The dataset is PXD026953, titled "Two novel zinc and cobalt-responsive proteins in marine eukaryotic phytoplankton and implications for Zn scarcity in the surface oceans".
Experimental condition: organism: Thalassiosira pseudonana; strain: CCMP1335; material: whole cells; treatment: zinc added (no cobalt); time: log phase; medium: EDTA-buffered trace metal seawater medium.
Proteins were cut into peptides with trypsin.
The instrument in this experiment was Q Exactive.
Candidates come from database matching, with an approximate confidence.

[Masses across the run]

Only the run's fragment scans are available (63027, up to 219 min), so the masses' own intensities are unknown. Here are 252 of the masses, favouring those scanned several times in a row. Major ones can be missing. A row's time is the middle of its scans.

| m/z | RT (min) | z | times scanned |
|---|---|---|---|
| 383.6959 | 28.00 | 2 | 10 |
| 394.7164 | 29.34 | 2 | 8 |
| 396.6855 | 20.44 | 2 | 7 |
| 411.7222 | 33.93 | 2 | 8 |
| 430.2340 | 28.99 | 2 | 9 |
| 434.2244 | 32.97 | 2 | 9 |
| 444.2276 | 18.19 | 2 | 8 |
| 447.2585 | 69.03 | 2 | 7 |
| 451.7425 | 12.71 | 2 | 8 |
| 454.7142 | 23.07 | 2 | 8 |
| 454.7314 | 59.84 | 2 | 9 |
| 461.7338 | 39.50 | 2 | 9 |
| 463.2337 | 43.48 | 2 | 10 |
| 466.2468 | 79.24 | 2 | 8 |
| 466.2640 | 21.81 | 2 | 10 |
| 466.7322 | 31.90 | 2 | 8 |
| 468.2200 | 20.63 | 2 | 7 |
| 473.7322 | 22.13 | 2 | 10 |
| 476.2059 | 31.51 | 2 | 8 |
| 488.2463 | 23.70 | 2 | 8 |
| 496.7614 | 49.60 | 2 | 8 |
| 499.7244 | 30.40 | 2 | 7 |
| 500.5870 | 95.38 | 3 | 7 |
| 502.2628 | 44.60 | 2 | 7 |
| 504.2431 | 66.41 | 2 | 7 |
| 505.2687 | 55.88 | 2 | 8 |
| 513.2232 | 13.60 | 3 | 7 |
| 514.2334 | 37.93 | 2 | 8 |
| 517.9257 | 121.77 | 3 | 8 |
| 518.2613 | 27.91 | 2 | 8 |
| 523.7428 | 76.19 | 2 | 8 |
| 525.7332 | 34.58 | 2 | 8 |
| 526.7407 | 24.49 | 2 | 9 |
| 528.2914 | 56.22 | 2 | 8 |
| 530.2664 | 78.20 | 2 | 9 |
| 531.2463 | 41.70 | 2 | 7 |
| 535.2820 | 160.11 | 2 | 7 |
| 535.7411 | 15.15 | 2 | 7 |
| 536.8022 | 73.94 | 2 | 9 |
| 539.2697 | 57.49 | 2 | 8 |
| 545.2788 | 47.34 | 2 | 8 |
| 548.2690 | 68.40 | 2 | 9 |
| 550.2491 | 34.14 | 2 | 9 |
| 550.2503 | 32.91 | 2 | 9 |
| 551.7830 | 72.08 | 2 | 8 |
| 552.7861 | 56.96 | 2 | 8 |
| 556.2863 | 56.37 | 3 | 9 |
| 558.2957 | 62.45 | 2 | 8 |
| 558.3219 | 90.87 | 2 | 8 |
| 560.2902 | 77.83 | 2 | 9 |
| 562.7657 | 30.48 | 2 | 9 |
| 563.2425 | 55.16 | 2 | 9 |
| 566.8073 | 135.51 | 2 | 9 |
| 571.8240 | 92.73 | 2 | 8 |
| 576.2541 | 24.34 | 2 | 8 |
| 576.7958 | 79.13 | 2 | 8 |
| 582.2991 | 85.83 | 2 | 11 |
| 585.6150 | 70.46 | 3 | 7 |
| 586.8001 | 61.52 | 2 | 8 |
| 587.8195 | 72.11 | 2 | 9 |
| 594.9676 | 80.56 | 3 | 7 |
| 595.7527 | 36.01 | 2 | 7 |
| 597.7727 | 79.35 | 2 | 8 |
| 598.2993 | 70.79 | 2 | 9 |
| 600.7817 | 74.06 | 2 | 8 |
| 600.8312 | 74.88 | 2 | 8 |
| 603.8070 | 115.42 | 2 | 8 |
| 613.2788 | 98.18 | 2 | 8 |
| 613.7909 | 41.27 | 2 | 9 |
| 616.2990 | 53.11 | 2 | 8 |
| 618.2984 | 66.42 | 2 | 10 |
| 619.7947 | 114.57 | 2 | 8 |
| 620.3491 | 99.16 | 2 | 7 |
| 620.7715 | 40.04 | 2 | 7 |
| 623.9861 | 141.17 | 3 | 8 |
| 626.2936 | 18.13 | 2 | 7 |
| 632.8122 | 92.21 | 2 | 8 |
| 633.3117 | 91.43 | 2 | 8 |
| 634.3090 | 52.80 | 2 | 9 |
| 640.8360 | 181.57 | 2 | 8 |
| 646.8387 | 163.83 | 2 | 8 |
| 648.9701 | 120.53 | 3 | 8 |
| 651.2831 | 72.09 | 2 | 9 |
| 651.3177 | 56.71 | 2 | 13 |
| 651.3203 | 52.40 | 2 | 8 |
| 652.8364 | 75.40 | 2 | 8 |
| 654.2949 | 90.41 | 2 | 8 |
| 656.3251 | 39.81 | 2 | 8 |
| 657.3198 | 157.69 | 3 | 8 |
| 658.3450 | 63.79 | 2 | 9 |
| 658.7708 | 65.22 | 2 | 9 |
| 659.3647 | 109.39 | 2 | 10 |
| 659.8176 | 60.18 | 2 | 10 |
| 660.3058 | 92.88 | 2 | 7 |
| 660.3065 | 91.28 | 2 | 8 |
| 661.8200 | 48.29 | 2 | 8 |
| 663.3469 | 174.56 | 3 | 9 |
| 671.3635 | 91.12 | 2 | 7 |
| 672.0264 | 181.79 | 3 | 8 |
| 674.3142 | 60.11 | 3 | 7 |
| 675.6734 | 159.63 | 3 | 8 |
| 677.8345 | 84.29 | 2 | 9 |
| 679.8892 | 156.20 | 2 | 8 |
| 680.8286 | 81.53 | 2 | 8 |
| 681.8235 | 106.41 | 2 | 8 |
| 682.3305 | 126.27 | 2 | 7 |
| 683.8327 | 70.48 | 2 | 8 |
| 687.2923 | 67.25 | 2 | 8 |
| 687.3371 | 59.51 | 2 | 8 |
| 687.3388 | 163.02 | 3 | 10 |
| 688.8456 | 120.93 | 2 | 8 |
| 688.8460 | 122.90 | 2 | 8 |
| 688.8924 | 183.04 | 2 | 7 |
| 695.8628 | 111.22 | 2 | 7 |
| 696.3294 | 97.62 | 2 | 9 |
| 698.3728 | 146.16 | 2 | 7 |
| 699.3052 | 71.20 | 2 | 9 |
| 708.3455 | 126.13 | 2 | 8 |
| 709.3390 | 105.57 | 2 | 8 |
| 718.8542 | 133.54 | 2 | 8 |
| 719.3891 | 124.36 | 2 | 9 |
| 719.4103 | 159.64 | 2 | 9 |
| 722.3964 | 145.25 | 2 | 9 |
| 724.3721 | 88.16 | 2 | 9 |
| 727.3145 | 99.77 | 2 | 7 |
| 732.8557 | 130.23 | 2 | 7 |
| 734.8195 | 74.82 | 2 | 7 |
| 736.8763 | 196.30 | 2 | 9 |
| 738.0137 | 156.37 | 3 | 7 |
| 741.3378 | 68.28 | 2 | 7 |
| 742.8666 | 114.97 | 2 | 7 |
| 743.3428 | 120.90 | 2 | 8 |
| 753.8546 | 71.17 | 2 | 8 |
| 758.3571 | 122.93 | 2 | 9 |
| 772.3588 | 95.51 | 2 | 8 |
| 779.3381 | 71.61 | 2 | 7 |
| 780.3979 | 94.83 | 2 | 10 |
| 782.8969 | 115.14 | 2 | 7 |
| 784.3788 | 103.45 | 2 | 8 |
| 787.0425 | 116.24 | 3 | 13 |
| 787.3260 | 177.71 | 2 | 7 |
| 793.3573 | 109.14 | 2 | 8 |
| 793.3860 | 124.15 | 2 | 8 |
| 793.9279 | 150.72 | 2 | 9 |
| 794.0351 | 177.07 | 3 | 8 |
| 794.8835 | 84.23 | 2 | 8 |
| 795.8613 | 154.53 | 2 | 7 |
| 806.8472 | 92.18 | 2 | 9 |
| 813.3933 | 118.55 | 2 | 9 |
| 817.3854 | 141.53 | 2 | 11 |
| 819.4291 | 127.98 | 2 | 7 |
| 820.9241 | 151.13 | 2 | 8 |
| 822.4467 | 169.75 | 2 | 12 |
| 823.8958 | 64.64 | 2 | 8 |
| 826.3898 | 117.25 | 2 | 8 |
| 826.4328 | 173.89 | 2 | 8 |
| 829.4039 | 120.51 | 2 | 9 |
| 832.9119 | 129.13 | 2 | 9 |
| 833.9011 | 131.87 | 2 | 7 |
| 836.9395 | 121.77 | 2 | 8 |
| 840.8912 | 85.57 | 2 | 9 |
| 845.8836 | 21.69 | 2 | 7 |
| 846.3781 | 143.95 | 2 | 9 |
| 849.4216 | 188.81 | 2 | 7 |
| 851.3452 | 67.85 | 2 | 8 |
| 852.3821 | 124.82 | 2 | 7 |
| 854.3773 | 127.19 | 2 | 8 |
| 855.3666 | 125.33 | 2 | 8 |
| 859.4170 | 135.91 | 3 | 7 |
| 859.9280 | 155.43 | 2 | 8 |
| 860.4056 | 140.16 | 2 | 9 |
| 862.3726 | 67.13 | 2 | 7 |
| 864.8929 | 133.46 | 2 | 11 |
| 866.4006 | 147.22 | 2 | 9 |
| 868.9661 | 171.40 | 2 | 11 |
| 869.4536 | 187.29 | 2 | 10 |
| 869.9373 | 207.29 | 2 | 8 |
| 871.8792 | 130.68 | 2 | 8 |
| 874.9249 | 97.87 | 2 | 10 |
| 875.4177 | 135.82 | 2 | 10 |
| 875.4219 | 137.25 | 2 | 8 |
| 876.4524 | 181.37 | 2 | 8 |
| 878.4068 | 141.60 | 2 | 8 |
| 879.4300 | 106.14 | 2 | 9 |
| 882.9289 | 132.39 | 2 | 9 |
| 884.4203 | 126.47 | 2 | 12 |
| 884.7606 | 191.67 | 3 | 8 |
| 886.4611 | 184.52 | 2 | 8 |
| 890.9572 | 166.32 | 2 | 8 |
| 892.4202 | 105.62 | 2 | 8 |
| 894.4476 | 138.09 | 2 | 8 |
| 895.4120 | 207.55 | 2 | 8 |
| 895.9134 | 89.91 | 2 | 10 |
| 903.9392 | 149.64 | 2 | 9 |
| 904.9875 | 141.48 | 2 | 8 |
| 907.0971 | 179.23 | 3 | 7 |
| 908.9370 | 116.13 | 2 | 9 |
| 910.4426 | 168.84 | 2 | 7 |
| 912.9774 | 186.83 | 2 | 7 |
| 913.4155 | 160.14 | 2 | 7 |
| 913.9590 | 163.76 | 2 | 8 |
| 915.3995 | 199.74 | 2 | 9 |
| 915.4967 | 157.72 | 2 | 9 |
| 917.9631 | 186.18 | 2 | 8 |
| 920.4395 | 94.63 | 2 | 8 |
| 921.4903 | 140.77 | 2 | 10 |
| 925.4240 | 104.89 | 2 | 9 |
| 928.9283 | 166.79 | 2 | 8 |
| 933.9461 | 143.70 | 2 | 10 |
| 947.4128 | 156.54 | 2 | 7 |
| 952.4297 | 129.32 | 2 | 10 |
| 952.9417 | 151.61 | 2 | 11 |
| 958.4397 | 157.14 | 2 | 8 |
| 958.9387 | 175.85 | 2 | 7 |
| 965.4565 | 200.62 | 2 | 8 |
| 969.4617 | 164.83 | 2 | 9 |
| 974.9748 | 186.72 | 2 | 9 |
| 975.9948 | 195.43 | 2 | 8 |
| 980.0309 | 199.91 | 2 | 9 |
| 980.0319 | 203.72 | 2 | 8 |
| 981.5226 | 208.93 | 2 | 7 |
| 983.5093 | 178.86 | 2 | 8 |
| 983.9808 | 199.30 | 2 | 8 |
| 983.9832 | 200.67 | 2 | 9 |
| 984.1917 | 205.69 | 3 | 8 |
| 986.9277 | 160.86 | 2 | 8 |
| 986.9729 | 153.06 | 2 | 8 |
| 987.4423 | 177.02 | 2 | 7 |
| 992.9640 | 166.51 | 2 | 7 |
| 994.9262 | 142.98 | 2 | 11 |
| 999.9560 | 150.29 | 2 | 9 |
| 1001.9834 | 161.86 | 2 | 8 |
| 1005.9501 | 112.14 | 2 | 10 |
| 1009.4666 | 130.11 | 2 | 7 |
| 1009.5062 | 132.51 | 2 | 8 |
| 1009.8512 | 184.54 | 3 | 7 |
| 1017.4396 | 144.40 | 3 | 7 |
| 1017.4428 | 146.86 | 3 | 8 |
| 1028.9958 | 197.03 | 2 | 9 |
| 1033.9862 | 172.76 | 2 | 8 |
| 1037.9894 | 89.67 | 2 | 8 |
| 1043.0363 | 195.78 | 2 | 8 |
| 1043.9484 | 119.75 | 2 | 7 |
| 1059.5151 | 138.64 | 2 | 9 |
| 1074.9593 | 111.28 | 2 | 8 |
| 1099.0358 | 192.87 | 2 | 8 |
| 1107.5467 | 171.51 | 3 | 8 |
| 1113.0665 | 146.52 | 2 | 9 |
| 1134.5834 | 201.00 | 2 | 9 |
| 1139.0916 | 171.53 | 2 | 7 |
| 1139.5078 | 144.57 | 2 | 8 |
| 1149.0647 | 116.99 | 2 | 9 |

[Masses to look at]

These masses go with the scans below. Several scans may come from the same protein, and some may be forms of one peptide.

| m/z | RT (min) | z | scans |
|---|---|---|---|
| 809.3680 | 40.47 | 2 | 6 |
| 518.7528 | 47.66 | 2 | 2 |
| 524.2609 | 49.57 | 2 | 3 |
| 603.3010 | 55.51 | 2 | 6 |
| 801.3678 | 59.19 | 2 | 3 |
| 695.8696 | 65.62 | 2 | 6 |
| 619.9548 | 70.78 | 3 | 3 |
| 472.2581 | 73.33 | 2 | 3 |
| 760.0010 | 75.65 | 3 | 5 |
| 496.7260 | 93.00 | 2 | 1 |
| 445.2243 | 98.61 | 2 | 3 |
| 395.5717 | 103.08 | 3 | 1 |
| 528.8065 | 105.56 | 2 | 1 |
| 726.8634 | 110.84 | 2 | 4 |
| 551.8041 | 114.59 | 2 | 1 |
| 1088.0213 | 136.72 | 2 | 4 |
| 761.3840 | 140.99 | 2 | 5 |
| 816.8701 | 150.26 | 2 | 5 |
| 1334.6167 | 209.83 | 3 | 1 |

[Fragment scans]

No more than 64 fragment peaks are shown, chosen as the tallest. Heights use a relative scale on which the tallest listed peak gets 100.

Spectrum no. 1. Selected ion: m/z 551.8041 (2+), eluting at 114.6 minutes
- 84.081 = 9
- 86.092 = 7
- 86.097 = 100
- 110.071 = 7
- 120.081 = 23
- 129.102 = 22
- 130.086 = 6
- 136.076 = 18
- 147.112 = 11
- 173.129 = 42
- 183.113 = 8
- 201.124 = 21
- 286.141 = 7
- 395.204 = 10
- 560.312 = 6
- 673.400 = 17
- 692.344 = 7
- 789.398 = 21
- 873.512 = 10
Fragment matches: no assignments
Proposed sequence: no reliable match

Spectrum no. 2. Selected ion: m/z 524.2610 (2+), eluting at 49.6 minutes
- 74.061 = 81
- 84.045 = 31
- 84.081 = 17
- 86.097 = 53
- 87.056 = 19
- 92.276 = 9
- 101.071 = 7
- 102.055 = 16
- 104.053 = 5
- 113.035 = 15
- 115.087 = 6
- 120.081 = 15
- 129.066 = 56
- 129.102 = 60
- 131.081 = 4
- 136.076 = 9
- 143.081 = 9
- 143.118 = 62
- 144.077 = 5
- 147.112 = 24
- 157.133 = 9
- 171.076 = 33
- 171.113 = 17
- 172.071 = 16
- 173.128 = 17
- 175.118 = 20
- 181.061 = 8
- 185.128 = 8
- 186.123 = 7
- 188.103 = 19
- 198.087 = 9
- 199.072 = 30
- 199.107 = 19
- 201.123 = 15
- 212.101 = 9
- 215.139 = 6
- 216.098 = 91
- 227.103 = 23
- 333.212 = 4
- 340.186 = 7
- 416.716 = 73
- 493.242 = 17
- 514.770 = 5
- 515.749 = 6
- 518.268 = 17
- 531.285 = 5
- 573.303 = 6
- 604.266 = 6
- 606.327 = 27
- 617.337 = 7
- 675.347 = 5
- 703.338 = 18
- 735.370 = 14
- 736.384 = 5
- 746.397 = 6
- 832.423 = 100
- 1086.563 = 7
Fragment matches: y7 = 832.423 | b2 = 216.098 | a1 = 74.061 | y7(2+) = 416.716 | y1-H2O = 129.102 | imm L/I = 86.097 | imm E-H2O = 84.045 | b2-NH3 = 199.072 | y5 = 606.327 | y1 = 147.112 | internal PE = 227.103 | a2 = 188.103 | internal PE-CO = 199.107 | imm N = 87.056 | imm K-NH3 = 84.081 | y4 = 493.242 | imm E = 102.055 | y6 = 735.370 | b2-H2O = 198.087 | internal NP = 212.101 | internal PEI = 340.186 | precursor-NH3(2+) = 515.749 | y3 = 333.212
Proposed sequence: TNPEIC[Carbamidomethyl]SVK - high
Source protein: Mesencephalic astrocyte-derived neurotrophic factor homolog (THAPSDRAFT_21600, B8BWT8, Thalassiosira pseudonana)

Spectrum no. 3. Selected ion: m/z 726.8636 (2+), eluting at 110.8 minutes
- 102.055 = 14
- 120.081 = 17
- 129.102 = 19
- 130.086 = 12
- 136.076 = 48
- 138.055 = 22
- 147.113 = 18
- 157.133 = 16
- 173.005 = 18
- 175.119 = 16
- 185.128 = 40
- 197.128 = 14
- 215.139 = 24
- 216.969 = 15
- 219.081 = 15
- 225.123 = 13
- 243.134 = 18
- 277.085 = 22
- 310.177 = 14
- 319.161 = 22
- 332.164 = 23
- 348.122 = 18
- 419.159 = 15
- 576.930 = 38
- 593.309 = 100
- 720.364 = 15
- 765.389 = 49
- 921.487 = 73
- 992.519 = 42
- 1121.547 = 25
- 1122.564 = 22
Fragment matches: y4 = 593.309 | y8 = 921.487 | y6 = 765.389 | imm Y = 136.076 | y9 = 992.519 | b2 = 185.128 | b3 = 332.164 | internal M[Oxidation]E = 277.085 | y1-H2O = 129.102 | y1 = 147.113 | internal AM[Oxidation]E = 348.122 | a2 = 157.133 | internal AM[Oxidation]EA = 419.159 | internal AM[Oxidation] = 219.081 | y2 = 310.177 | imm E = 102.055 | y1-NH3 = 130.086
Proposed sequence: IAM[Oxidation]EAGVTAPWYK - high
Source protein: Transketolase (TKT2, B8BTR4, Thalassiosira pseudonana)

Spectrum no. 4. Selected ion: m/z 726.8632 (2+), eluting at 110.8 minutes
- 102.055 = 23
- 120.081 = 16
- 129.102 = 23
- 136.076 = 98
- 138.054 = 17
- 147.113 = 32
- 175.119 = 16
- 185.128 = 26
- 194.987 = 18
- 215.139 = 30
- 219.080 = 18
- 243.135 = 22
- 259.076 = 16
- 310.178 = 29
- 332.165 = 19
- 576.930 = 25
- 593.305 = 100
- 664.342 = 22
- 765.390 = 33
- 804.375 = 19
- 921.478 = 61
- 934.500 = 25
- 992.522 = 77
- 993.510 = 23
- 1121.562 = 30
Same precursor as scan 3 and at about the same time. Recurring here: scan 3's b2, b3, y1, y2, y4, y6, y8 and y9.
Fragment matches: y4 = 593.305 | imm Y = 136.076 | y9 = 992.522 | y8 = 921.478 | y6 = 765.390 | y1 = 147.113 | y10 = 1121.562 | y2 = 310.178 | b2 = 185.128 | y1-H2O = 129.102 | imm E = 102.055 | y5 = 664.342 | b3 = 332.165 | internal AM[Oxidation] = 219.080
Proposed sequence: IAM[Oxidation]EAGVTAPWYK - high
Source protein: Transketolase (TKT2, B8BTR4, Thalassiosira pseudonana)

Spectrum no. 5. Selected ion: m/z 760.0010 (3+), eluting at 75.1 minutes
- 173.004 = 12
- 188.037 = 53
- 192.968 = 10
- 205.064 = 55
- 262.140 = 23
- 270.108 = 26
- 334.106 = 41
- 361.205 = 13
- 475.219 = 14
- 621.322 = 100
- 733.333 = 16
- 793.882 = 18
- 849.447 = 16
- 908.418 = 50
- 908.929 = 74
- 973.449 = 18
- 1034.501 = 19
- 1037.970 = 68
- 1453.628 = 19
Fragment matches: y5 = 621.322 | b2 = 205.064 | y18(2+) = 908.418 | b3 = 334.106 | b3-CH4SO = 270.108 | y2 = 262.140 | y10 = 1034.501 | internal PYVD = 475.219 | y3 = 361.205
Proposed sequence: GM[Oxidation]EETEGTNAAHGEAGVPYVDK - fairly high
Source protein: Transketolase (TKT2, B8BTR4, Thalassiosira pseudonana)

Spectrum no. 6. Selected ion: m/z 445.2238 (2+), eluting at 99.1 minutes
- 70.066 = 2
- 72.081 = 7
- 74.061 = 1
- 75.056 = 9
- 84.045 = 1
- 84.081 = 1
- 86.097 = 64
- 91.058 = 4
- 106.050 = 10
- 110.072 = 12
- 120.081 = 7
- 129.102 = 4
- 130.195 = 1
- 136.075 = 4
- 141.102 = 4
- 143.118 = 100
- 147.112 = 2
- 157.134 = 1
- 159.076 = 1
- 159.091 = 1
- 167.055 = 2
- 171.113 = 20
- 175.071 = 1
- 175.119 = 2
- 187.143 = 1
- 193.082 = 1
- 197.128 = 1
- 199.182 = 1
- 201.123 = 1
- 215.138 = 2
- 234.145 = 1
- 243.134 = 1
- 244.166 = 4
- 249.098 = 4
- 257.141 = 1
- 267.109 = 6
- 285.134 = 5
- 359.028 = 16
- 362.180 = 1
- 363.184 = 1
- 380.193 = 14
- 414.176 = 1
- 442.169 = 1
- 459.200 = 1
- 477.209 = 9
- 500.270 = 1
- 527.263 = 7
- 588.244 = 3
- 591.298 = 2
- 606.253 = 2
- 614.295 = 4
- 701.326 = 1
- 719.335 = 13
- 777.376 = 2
Fragment matches: a2 = 143.118 | imm L/I = 86.097 | b2 = 171.113 | internal LEH = 380.193 | y6 = 719.335 | imm H = 110.072 | y1 = 106.050 | y4 = 477.209 | imm F = 120.081 | internal LEHF = 527.263 | internal EH = 267.109 | internal HF = 285.134 | internal EH-H2O = 249.098 | y5-H2O = 588.244 | internal LE-CO = 215.138 | y5 = 606.253 | imm E-H2O = 84.045 | y4-H2O = 459.200 | internal EHF = 414.176 | internal HF-CO = 257.141 | y2-H2O = 175.071 | y6-H2O = 701.326 | internal LEH-H2O = 362.180 | internal LE = 243.134 | y2 = 193.082
Proposed sequence: GILEHFSS - high
Source protein: Fucoxanthin chlorophyll a/c protein, LI818 clade (Lhcx2, B8CGG2, Thalassiosira pseudonana)

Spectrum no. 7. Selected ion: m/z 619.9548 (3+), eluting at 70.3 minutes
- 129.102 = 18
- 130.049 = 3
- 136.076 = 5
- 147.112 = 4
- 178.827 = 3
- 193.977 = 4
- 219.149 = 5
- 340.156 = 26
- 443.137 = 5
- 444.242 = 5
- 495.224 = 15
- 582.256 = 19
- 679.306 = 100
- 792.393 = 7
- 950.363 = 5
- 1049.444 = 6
Fragment matches: y6 = 679.306 | y6(2+) = 340.156 | y5 = 582.256 | y1-H2O = 129.102 | y4 = 495.224 | y7 = 792.393 | b9-NH3 = 1049.444 | b8-NH3 = 950.363 | b4-NH3 = 443.137 | imm Y = 136.076 | internal KESV = 444.242 | y1 = 147.112
Proposed sequence: QSDEYKESVLPSSC[Carbamidomethyl]TK - fairly high
Source protein: Transketolase (TKT2, B8BTR4, Thalassiosira pseudonana)

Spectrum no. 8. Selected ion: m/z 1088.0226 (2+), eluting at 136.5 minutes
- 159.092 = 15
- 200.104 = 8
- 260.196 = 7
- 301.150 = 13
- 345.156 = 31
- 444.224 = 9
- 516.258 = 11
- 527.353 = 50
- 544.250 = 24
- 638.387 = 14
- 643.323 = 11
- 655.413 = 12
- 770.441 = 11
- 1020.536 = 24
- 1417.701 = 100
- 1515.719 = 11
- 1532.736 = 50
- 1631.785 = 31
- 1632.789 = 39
Fragment matches: y13 = 1417.701 | y5 = 527.353 | y14 = 1532.736 | y15 iso1 = 1632.789 | y15 = 1631.785 | internal TGW = 345.156 | y9 = 1020.536 | b5 = 544.250 | imm W = 159.092 | y6-NH3 = 638.387 | b3 = 301.150 | y6 = 655.413 | y7 = 770.441 | b6 = 643.323 | y14-NH3 = 1515.719 | a5 = 516.258 | internal TGWV = 444.224 | b2 = 200.104 | y2 = 260.196
Proposed sequence: AQTGWVDPNDASYDQPGLLK - high
Source protein: Fucoxanthin chlorophyll a/c protein, LI818 clade (Lhcx2, B8CGG2, Thalassiosira pseudonana)

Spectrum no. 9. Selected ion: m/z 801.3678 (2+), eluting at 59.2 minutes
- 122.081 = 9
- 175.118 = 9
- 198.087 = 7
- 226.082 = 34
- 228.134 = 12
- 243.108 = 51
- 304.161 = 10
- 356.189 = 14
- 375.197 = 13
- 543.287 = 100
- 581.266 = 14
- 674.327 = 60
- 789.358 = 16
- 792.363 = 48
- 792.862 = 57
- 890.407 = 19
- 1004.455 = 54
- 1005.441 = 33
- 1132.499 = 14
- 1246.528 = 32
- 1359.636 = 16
Fragment matches: y5 = 543.287 | y6 = 674.327 | precursor-NH3(2+) = 792.862 | y9 = 1004.455 | b2 = 243.108 | precursor-H2O(2+) = 792.363 | b2-NH3 = 226.082 | y11 = 1246.528 | y8 = 890.407 | y7 = 789.358 | y12 = 1359.636 | b3 = 356.189 | b5-NH3 = 581.266 | y10 = 1132.499 | y3 = 375.197 | internal NL = 228.134 | y2 = 304.161 | y1 = 175.118
Proposed sequence: QNLNQNTDMPAAER - high
Source protein: Transketolase (TKT2, B8BTR4, Thalassiosira pseudonana)

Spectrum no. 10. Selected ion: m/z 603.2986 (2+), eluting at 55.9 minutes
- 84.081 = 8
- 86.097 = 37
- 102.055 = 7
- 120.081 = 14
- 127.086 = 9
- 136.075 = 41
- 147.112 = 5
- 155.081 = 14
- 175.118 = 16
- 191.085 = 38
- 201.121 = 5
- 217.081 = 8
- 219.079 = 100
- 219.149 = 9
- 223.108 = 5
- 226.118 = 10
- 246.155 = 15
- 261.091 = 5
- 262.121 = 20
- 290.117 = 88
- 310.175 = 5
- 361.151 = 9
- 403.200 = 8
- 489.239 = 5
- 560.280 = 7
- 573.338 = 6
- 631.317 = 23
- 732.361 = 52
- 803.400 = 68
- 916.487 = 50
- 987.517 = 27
Fragment matches: b2 = 219.079 | b3 = 290.117 | y8 = 803.400 | y7 = 732.361 | y9 = 916.487 | a2 = 191.085 | imm L/I = 86.097 | y10 = 987.517 | y6 = 631.317 | a3 = 262.121 | y1 = 175.118 | y2 = 246.155 | b2-CH4SO = 155.081 | b3-CH4SO = 226.118 | b4 = 403.200 | y5 = 560.280 | imm E = 102.055 | y4 = 489.239
Proposed sequence: M[Oxidation]AALATAANEAR - high
Source protein: Transketolase (TKT2, B8BTR4, Thalassiosira pseudonana)

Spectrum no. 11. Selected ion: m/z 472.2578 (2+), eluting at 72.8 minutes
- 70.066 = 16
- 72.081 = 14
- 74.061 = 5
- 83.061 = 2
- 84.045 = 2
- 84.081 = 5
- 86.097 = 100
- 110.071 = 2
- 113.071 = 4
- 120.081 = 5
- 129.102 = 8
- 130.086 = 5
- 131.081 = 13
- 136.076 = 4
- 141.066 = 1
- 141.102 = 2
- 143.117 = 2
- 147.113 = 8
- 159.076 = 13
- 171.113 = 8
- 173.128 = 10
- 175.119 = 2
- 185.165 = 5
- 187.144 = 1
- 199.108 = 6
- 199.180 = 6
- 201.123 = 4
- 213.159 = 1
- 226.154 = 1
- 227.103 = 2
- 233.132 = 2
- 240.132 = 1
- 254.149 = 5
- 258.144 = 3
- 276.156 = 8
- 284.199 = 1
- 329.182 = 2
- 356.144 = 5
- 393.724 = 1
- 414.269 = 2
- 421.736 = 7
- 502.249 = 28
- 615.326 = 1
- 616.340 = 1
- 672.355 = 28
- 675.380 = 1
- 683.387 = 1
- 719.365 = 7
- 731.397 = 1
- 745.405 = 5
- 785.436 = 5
Fragment matches: imm L/I = 86.097 | y6 = 672.355 | y4 = 502.249 | imm P = 70.066 | b2 = 159.076 | a2 = 131.081 | internal SI-CO = 173.128 | y1-H2O = 129.102 | internal IG = 171.113 | y1 = 147.113 | y2 = 276.156 | internal PE-CO = 199.108 | imm K-NH3 = 84.081 | internal PEE = 356.144 | b3-H2O = 254.149 | y7 = 785.436 | y1-NH3 = 130.086 | internal SI = 201.123 | y2-H2O = 258.144 | b4 = 329.182 | imm E-H2O = 84.045 | internal IG-CO = 143.117 | internal PE = 227.103 | internal IGL = 284.199 | b2-H2O = 141.066
Proposed sequence: ASIGLPEEK - high
Source protein: Transketolase (TKT2, B8BTR4, Thalassiosira pseudonana)

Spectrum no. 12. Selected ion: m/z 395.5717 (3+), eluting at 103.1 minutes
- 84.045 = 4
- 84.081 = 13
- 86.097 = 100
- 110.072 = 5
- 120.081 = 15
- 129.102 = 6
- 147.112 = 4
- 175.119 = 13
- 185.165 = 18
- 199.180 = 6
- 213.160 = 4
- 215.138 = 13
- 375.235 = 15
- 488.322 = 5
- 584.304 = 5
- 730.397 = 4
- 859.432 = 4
Fragment matches: imm L/I = 86.097 | y3 = 375.235 | imm K-NH3 = 84.081 | y1 = 175.119 | y4 = 488.322 | b6 = 584.304 | imm E-H2O = 84.045
Proposed sequence: KEGPTALILSR - fairly high
Source protein: Transketolase (TKT2, B8BTR4, Thalassiosira pseudonana)

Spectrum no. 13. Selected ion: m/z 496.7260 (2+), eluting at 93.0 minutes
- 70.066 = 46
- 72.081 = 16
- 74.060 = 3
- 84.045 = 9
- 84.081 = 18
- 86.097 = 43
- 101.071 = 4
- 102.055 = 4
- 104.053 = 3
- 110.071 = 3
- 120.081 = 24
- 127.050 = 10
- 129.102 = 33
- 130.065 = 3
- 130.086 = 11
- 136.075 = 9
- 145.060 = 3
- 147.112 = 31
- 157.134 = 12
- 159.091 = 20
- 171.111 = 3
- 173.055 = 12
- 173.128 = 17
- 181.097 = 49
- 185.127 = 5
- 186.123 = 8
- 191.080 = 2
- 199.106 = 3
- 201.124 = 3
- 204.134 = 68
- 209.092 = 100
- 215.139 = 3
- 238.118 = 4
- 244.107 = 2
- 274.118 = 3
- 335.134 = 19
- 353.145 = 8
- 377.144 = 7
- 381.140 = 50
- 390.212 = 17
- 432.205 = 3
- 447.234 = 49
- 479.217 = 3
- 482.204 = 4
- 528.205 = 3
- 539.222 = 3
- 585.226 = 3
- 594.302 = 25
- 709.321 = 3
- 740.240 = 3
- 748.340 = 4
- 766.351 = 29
Fragment matches: b2-H2O = 209.092 | y2 = 204.134 | b4-H2O = 381.140 | y4 = 447.234 | imm P = 70.066 | y1-H2O = 129.102 | y1 = 147.112 | y7 = 766.351 | y5 = 594.302 | imm F = 120.081 | imm W = 159.091 | imm K-NH3 = 84.081 | y3 = 390.212 | internal GD = 173.055 | y1-NH3 = 130.086 | imm E-H2O = 84.045 | y2-H2O = 186.123 | internal GDFG = 377.144 | a1 = 102.055 | y7-H2O = 748.340 | b6-H2O = 585.226 | internal GD-CO = 145.060 | a2 = 199.106 | b5-H2O = 528.205 | y8(2+) = 432.205 | internal GW = 244.107
Proposed sequence: EPGDFGWGK - high
Source protein: Fucoxanthin chlorophyll a/c light-harvesting protein, lhcr type (Lhcr14, B8C0K4, Thalassiosira pseudonana)

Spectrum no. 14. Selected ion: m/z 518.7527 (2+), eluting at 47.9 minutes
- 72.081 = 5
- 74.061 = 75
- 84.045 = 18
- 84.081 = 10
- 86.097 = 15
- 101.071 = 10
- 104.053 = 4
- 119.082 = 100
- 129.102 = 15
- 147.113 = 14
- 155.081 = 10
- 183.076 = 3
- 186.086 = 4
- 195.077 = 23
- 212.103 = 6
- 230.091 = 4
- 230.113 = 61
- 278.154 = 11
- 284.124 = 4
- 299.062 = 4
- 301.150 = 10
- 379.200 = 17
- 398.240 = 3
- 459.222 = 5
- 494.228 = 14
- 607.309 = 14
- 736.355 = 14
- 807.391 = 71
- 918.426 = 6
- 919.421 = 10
Fragment matches: a1 = 74.061 | y7 = 807.391 | b2 = 230.113 | imm E-H2O = 84.045 | y3 = 379.200 | imm L/I = 86.097 | y1-H2O = 129.102 | y5 = 607.309 | y4 = 494.228 | y1 = 147.113 | y6 = 736.355 | y2 = 278.154 | b3 = 301.150 | imm Q = 101.071 | imm K-NH3 = 84.081 | b2-H2O = 212.103 | y8-NH3 = 918.426 | y8-H2O(2+) = 459.222 | imm M = 104.053 | b3-NH3 = 284.124
Proposed sequence: TQAEIDTMK - high
Source protein: Fucoxanthin chlorophyll a/c light-harvesting protein, lhcr type (Lhcr14, B8C0K4, Thalassiosira pseudonana)

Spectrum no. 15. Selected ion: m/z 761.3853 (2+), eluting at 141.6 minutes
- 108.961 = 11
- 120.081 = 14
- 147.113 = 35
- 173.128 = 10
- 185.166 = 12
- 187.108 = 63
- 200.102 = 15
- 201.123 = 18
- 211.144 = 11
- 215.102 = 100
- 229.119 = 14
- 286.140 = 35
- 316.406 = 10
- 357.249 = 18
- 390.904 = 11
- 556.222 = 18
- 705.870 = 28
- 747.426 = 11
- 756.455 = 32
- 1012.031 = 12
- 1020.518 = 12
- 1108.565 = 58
Fragment matches: b2 = 215.102 | a2 = 187.108 | y10 = 1108.565 | y1 = 147.113 | b3 = 286.140 | internal SL = 201.123 | internal AQ = 200.102 | imm F = 120.081 | internal VE = 229.119 | internal SL-CO = 173.128
Proposed sequence: DVAQPFSLGMTVEK - medium
Source protein: Mesencephalic astrocyte-derived neurotrophic factor homolog (THAPSDRAFT_21600, B8BWT8, Thalassiosira pseudonana), if the peptide is right

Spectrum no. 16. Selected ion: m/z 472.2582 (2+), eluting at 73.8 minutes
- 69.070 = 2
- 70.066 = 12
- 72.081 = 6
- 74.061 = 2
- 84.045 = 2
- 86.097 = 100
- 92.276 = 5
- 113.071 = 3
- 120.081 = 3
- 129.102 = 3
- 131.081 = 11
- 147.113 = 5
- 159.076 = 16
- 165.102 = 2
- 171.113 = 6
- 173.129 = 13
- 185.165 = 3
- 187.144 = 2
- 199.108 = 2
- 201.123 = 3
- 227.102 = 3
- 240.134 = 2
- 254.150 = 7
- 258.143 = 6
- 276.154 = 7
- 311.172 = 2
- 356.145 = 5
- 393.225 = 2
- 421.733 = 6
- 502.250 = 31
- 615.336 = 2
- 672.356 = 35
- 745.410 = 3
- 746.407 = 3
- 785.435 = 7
Same precursor as scan 11. Recurring here: scan 11's b2, y1, y2, y4, y6 and y7.
Fragment matches: imm L/I = 86.097 | y6 = 672.356 | y4 = 502.250 | b2 = 159.076 | internal SI-CO = 173.129 | imm P = 70.066 | a2 = 131.081 | y2 = 276.154 | b3-H2O = 254.150 | y7 = 785.435 | internal IG = 171.113 | y2-H2O = 258.143 | y1 = 147.113 | internal PEE = 356.145 | internal PE = 227.102 | internal SI = 201.123 | y1-H2O = 129.102 | imm E-H2O = 84.045 | internal PE-CO = 199.108 | b4-H2O = 311.172 | y5 = 615.336 | y7(2+) = 393.225
Proposed sequence: ASIGLPEEK - high
Source protein: Transketolase (TKT2, B8BTR4, Thalassiosira pseudonana)

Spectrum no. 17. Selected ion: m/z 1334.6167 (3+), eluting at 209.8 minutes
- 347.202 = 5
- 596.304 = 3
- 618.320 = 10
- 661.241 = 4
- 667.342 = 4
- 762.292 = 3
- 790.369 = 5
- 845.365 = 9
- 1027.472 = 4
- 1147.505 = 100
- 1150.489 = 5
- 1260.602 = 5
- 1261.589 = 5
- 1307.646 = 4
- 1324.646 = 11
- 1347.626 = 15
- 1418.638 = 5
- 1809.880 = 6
Fragment matches: y11 = 1147.505 | y13 = 1347.626 | b13 = 1324.646 | y6 = 618.320 | b18 = 1809.880 | y12 = 1260.602 | y3 = 347.202 | y8 = 790.369 | y14 = 1418.638 | b7 = 667.342 | b6 = 596.304
Proposed sequence: EANPALATELENAVADVTPSAEEM[Oxidation]LASIPEMGDAAEATR picked at isotope +1 - low; EANPALATELEN[Deamidated]AVADVTPSAEEM[Oxidation]LASIPEMGDAAEATR - very low
The extra dalton could be deamidation or an isotope peak.
Source protein: Transketolase (TKT2, B8BTR4, Thalassiosira pseudonana)

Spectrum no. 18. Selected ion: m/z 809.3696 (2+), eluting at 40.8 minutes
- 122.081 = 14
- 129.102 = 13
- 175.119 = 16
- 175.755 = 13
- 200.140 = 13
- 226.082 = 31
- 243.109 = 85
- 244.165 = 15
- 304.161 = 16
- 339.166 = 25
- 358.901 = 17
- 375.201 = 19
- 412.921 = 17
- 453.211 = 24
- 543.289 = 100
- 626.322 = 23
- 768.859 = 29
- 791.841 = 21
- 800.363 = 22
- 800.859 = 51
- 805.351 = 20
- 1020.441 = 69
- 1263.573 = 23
Against scan 9, the neutral mass is about 16.00 Da heavier. Shared peaks include scan 9's b2, y1, y2, y3 and y5. Moved by the same mass: that scan's y7 to 805.351, y9 to 1020.441.
Fragment matches: y5 = 543.289 | b2 = 243.109 | y9 = 1020.441 | precursor-NH3(2+) = 800.859 | b2-NH3 = 226.082 | b3-NH3 = 339.166 | b4-NH3 = 453.211 | y6-CH4SO = 626.322 | precursor-H2O(2+) = 800.363 | y7 = 805.351 | y3 = 375.201 | y2 = 304.161 | y1 = 175.119
Proposed sequence: QNLNQNTDM[Oxidation]PAAER - high
Source protein: Transketolase (TKT2, B8BTR4, Thalassiosira pseudonana)

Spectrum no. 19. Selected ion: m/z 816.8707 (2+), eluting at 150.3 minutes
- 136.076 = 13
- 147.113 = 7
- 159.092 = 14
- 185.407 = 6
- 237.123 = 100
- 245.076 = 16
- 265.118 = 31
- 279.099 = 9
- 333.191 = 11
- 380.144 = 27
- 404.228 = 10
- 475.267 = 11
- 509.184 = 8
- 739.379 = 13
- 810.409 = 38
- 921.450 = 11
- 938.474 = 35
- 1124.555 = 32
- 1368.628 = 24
Fragment matches: a2 = 237.123 | y7 = 810.409 | y8 = 938.474 | y9 = 1124.555 | b2 = 265.118 | b3 = 380.144 | y11 = 1368.628 | internal DE = 245.076 | imm W = 159.092 | y6 = 739.379 | imm Y = 136.076 | y4 = 475.267 | y2 = 333.191 | y8-NH3 = 921.450 | y3 = 404.228 | internal YD = 279.099 | b4 = 509.184 | y1 = 147.113
Proposed sequence: TYDEWQATYAAWK - high
Source protein: Transketolase (TKT2, B8BTR4, Thalassiosira pseudonana)

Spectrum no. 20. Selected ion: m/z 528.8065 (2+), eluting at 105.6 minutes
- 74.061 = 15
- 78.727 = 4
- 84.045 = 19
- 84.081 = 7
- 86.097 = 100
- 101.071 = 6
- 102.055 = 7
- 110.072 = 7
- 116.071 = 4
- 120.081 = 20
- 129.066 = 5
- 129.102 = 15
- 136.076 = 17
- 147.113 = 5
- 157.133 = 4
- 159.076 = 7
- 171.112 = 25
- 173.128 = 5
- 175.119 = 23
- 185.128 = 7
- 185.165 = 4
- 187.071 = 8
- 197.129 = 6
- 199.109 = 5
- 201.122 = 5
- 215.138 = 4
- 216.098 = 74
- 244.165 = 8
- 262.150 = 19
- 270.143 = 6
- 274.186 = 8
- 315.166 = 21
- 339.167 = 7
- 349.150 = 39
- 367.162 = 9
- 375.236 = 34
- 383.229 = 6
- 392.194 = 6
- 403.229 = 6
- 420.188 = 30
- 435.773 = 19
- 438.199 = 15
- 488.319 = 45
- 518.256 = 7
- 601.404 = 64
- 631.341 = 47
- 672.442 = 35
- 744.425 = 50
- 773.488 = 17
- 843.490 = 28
Compared with scan 12, the neutral mass is about 128.09 Da lighter. The peaks in common include scan 12's y1, y3 and y4.
Fragment matches: imm L/I = 86.097 | y5 = 601.404 | y4 = 488.319 | y6 = 672.442 | y3 = 375.236 | internal PT-CO = 171.112 | y1 = 175.119 | imm E-H2O = 84.045 | y2 = 262.150 | y8(2+) = 435.773 | y7 = 773.488 | b5-H2O = 438.199 | imm T = 74.061 | b4-H2O = 367.162 | b2 = 187.071 | a2 = 159.076 | internal AL = 185.128 | a1 = 102.055 | internal PTAL = 383.229 | internal PTA = 270.143 | internal PT = 199.109 | internal LS-CO = 173.128 | internal LS = 201.122 | internal AL-CO = 157.133
Proposed sequence: EGPTALILSR - high
Source protein: Transketolase (TKT2, B8BTR4, Thalassiosira pseudonana)
Further peaks fit a co-eluting peptide: TNVLLDEVR (2+, m/z 529.80): b2 = 216.098 | y2 = 274.186 | b3 = 315.166 | y3 = 403.229 | y4 = 518.256 | y5 = 631.341 | y6 = 744.425 | y7 = 843.490

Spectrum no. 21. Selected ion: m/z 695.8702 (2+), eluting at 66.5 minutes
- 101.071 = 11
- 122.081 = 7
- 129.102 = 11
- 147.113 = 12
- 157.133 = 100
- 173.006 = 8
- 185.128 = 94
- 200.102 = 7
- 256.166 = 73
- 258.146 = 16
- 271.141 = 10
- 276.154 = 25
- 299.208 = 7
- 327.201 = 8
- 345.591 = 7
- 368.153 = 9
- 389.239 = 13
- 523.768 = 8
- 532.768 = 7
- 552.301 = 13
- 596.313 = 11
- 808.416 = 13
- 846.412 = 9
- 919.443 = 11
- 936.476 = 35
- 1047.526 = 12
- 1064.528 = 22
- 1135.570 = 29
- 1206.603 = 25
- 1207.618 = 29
Fragment matches: a2 = 157.133 | b2 = 185.128 | b3 = 256.166 | y7 = 936.476 | y9 = 1135.570 | y10 = 1206.603 | y2 = 276.154 | y8 = 1064.528 | y2-H2O = 258.146 | y4 = 552.301 | y6 = 808.416 | y3 = 389.239 | y1 = 147.113 | y7-NH3 = 919.443 | imm Q = 101.071 | y1-H2O = 129.102 | internal AAQ = 271.141 | b4 = 327.201 | y8-H2O(2+) = 523.768 | y8(2+) = 532.768 | a4 = 299.208 | internal AQ = 200.102
Proposed sequence: ALAAQQQQYIEK - high
Source protein: Dihydrolipoamide s-acetyltransferase (LAT1_2, B8BTR7, Thalassiosira pseudonana)

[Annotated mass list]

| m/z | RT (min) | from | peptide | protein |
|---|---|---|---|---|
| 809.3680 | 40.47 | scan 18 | QNLNQNTDM[Oxidation]PAAER | TKT2 |
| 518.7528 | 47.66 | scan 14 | TQAEIDTMK | Lhcr14 |
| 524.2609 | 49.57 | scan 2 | TNPEIC[Carbamidomethyl]SVK | Mesencephalic astrocyte-derived neurotrophic factor homolog (B8BWT8) |
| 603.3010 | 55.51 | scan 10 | M[Oxidation]AALATAANEAR | TKT2 |
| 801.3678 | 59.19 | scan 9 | QNLNQNTDMPAAER | TKT2 |
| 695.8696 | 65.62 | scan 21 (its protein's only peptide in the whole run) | ALAAQQQQYIEK | Dihydrolipoamide s-acetyltransferase (B8BTR7) (rests on one peptide) |
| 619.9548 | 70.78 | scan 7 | QSDEYKESVLPSSC[Carbamidomethyl]TK | TKT2 |
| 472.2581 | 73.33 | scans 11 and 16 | ASIGLPEEK | TKT2 |
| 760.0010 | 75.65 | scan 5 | GM[Oxidation]EETEGTNAAHGEAGVPYVDK | TKT2 |
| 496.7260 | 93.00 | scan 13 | EPGDFGWGK | Lhcr14 |
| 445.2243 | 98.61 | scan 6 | GILEHFSS | Lhcx2 |
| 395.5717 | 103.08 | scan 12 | KEGPTALILSR | TKT2 |
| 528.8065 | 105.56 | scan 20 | EGPTALILSR | TKT2 |
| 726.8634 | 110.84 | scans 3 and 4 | IAM[Oxidation]EAGVTAPWYK | TKT2 |
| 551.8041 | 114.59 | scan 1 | unknown | - |
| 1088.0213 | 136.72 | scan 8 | AQTGWVDPNDASYDQPGLLK | Lhcx2 |
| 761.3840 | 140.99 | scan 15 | DVAQPFSLGMTVEK (uncertain) | Mesencephalic astrocyte-derived neurotrophic factor homolog (B8BWT8), if the peptide is right |
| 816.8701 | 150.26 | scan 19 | TYDEWQATYAAWK | TKT2 |
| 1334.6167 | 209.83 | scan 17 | EANPALATELENAVADVTPSAEEM[Oxidation]LASIPEMGDAAEATR picked at isotope +1 (uncertain) | TKT2 |

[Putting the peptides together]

- Scans 3, 4, 5, 7, 9, 10, 11, 12, 16, 17, 18, 19 and 20: 10 peptides of Transketolase (TKT2, B8BTR4, Thalassiosira pseudonana). These scans cover residues 1-12, 254-275, 278-286, 307-358, 515-539, 595-610 and 612-624 of its 663 residues.
- Scans 6 and 8: 2 peptides of Fucoxanthin chlorophyll a/c protein, LI818 clade (Lhcx2, B8CGG2, Thalassiosira pseudonana). These scans cover residues 129-148 and 202-209 of its 209 residues.
- Scans 13 and 14: 2 peptides of Fucoxanthin chlorophyll a/c light-harvesting protein, lhcr type (Lhcr14, B8C0K4, Thalassiosira pseudonana). These scans cover residues 150-158 and 164-172 of its 203 residues.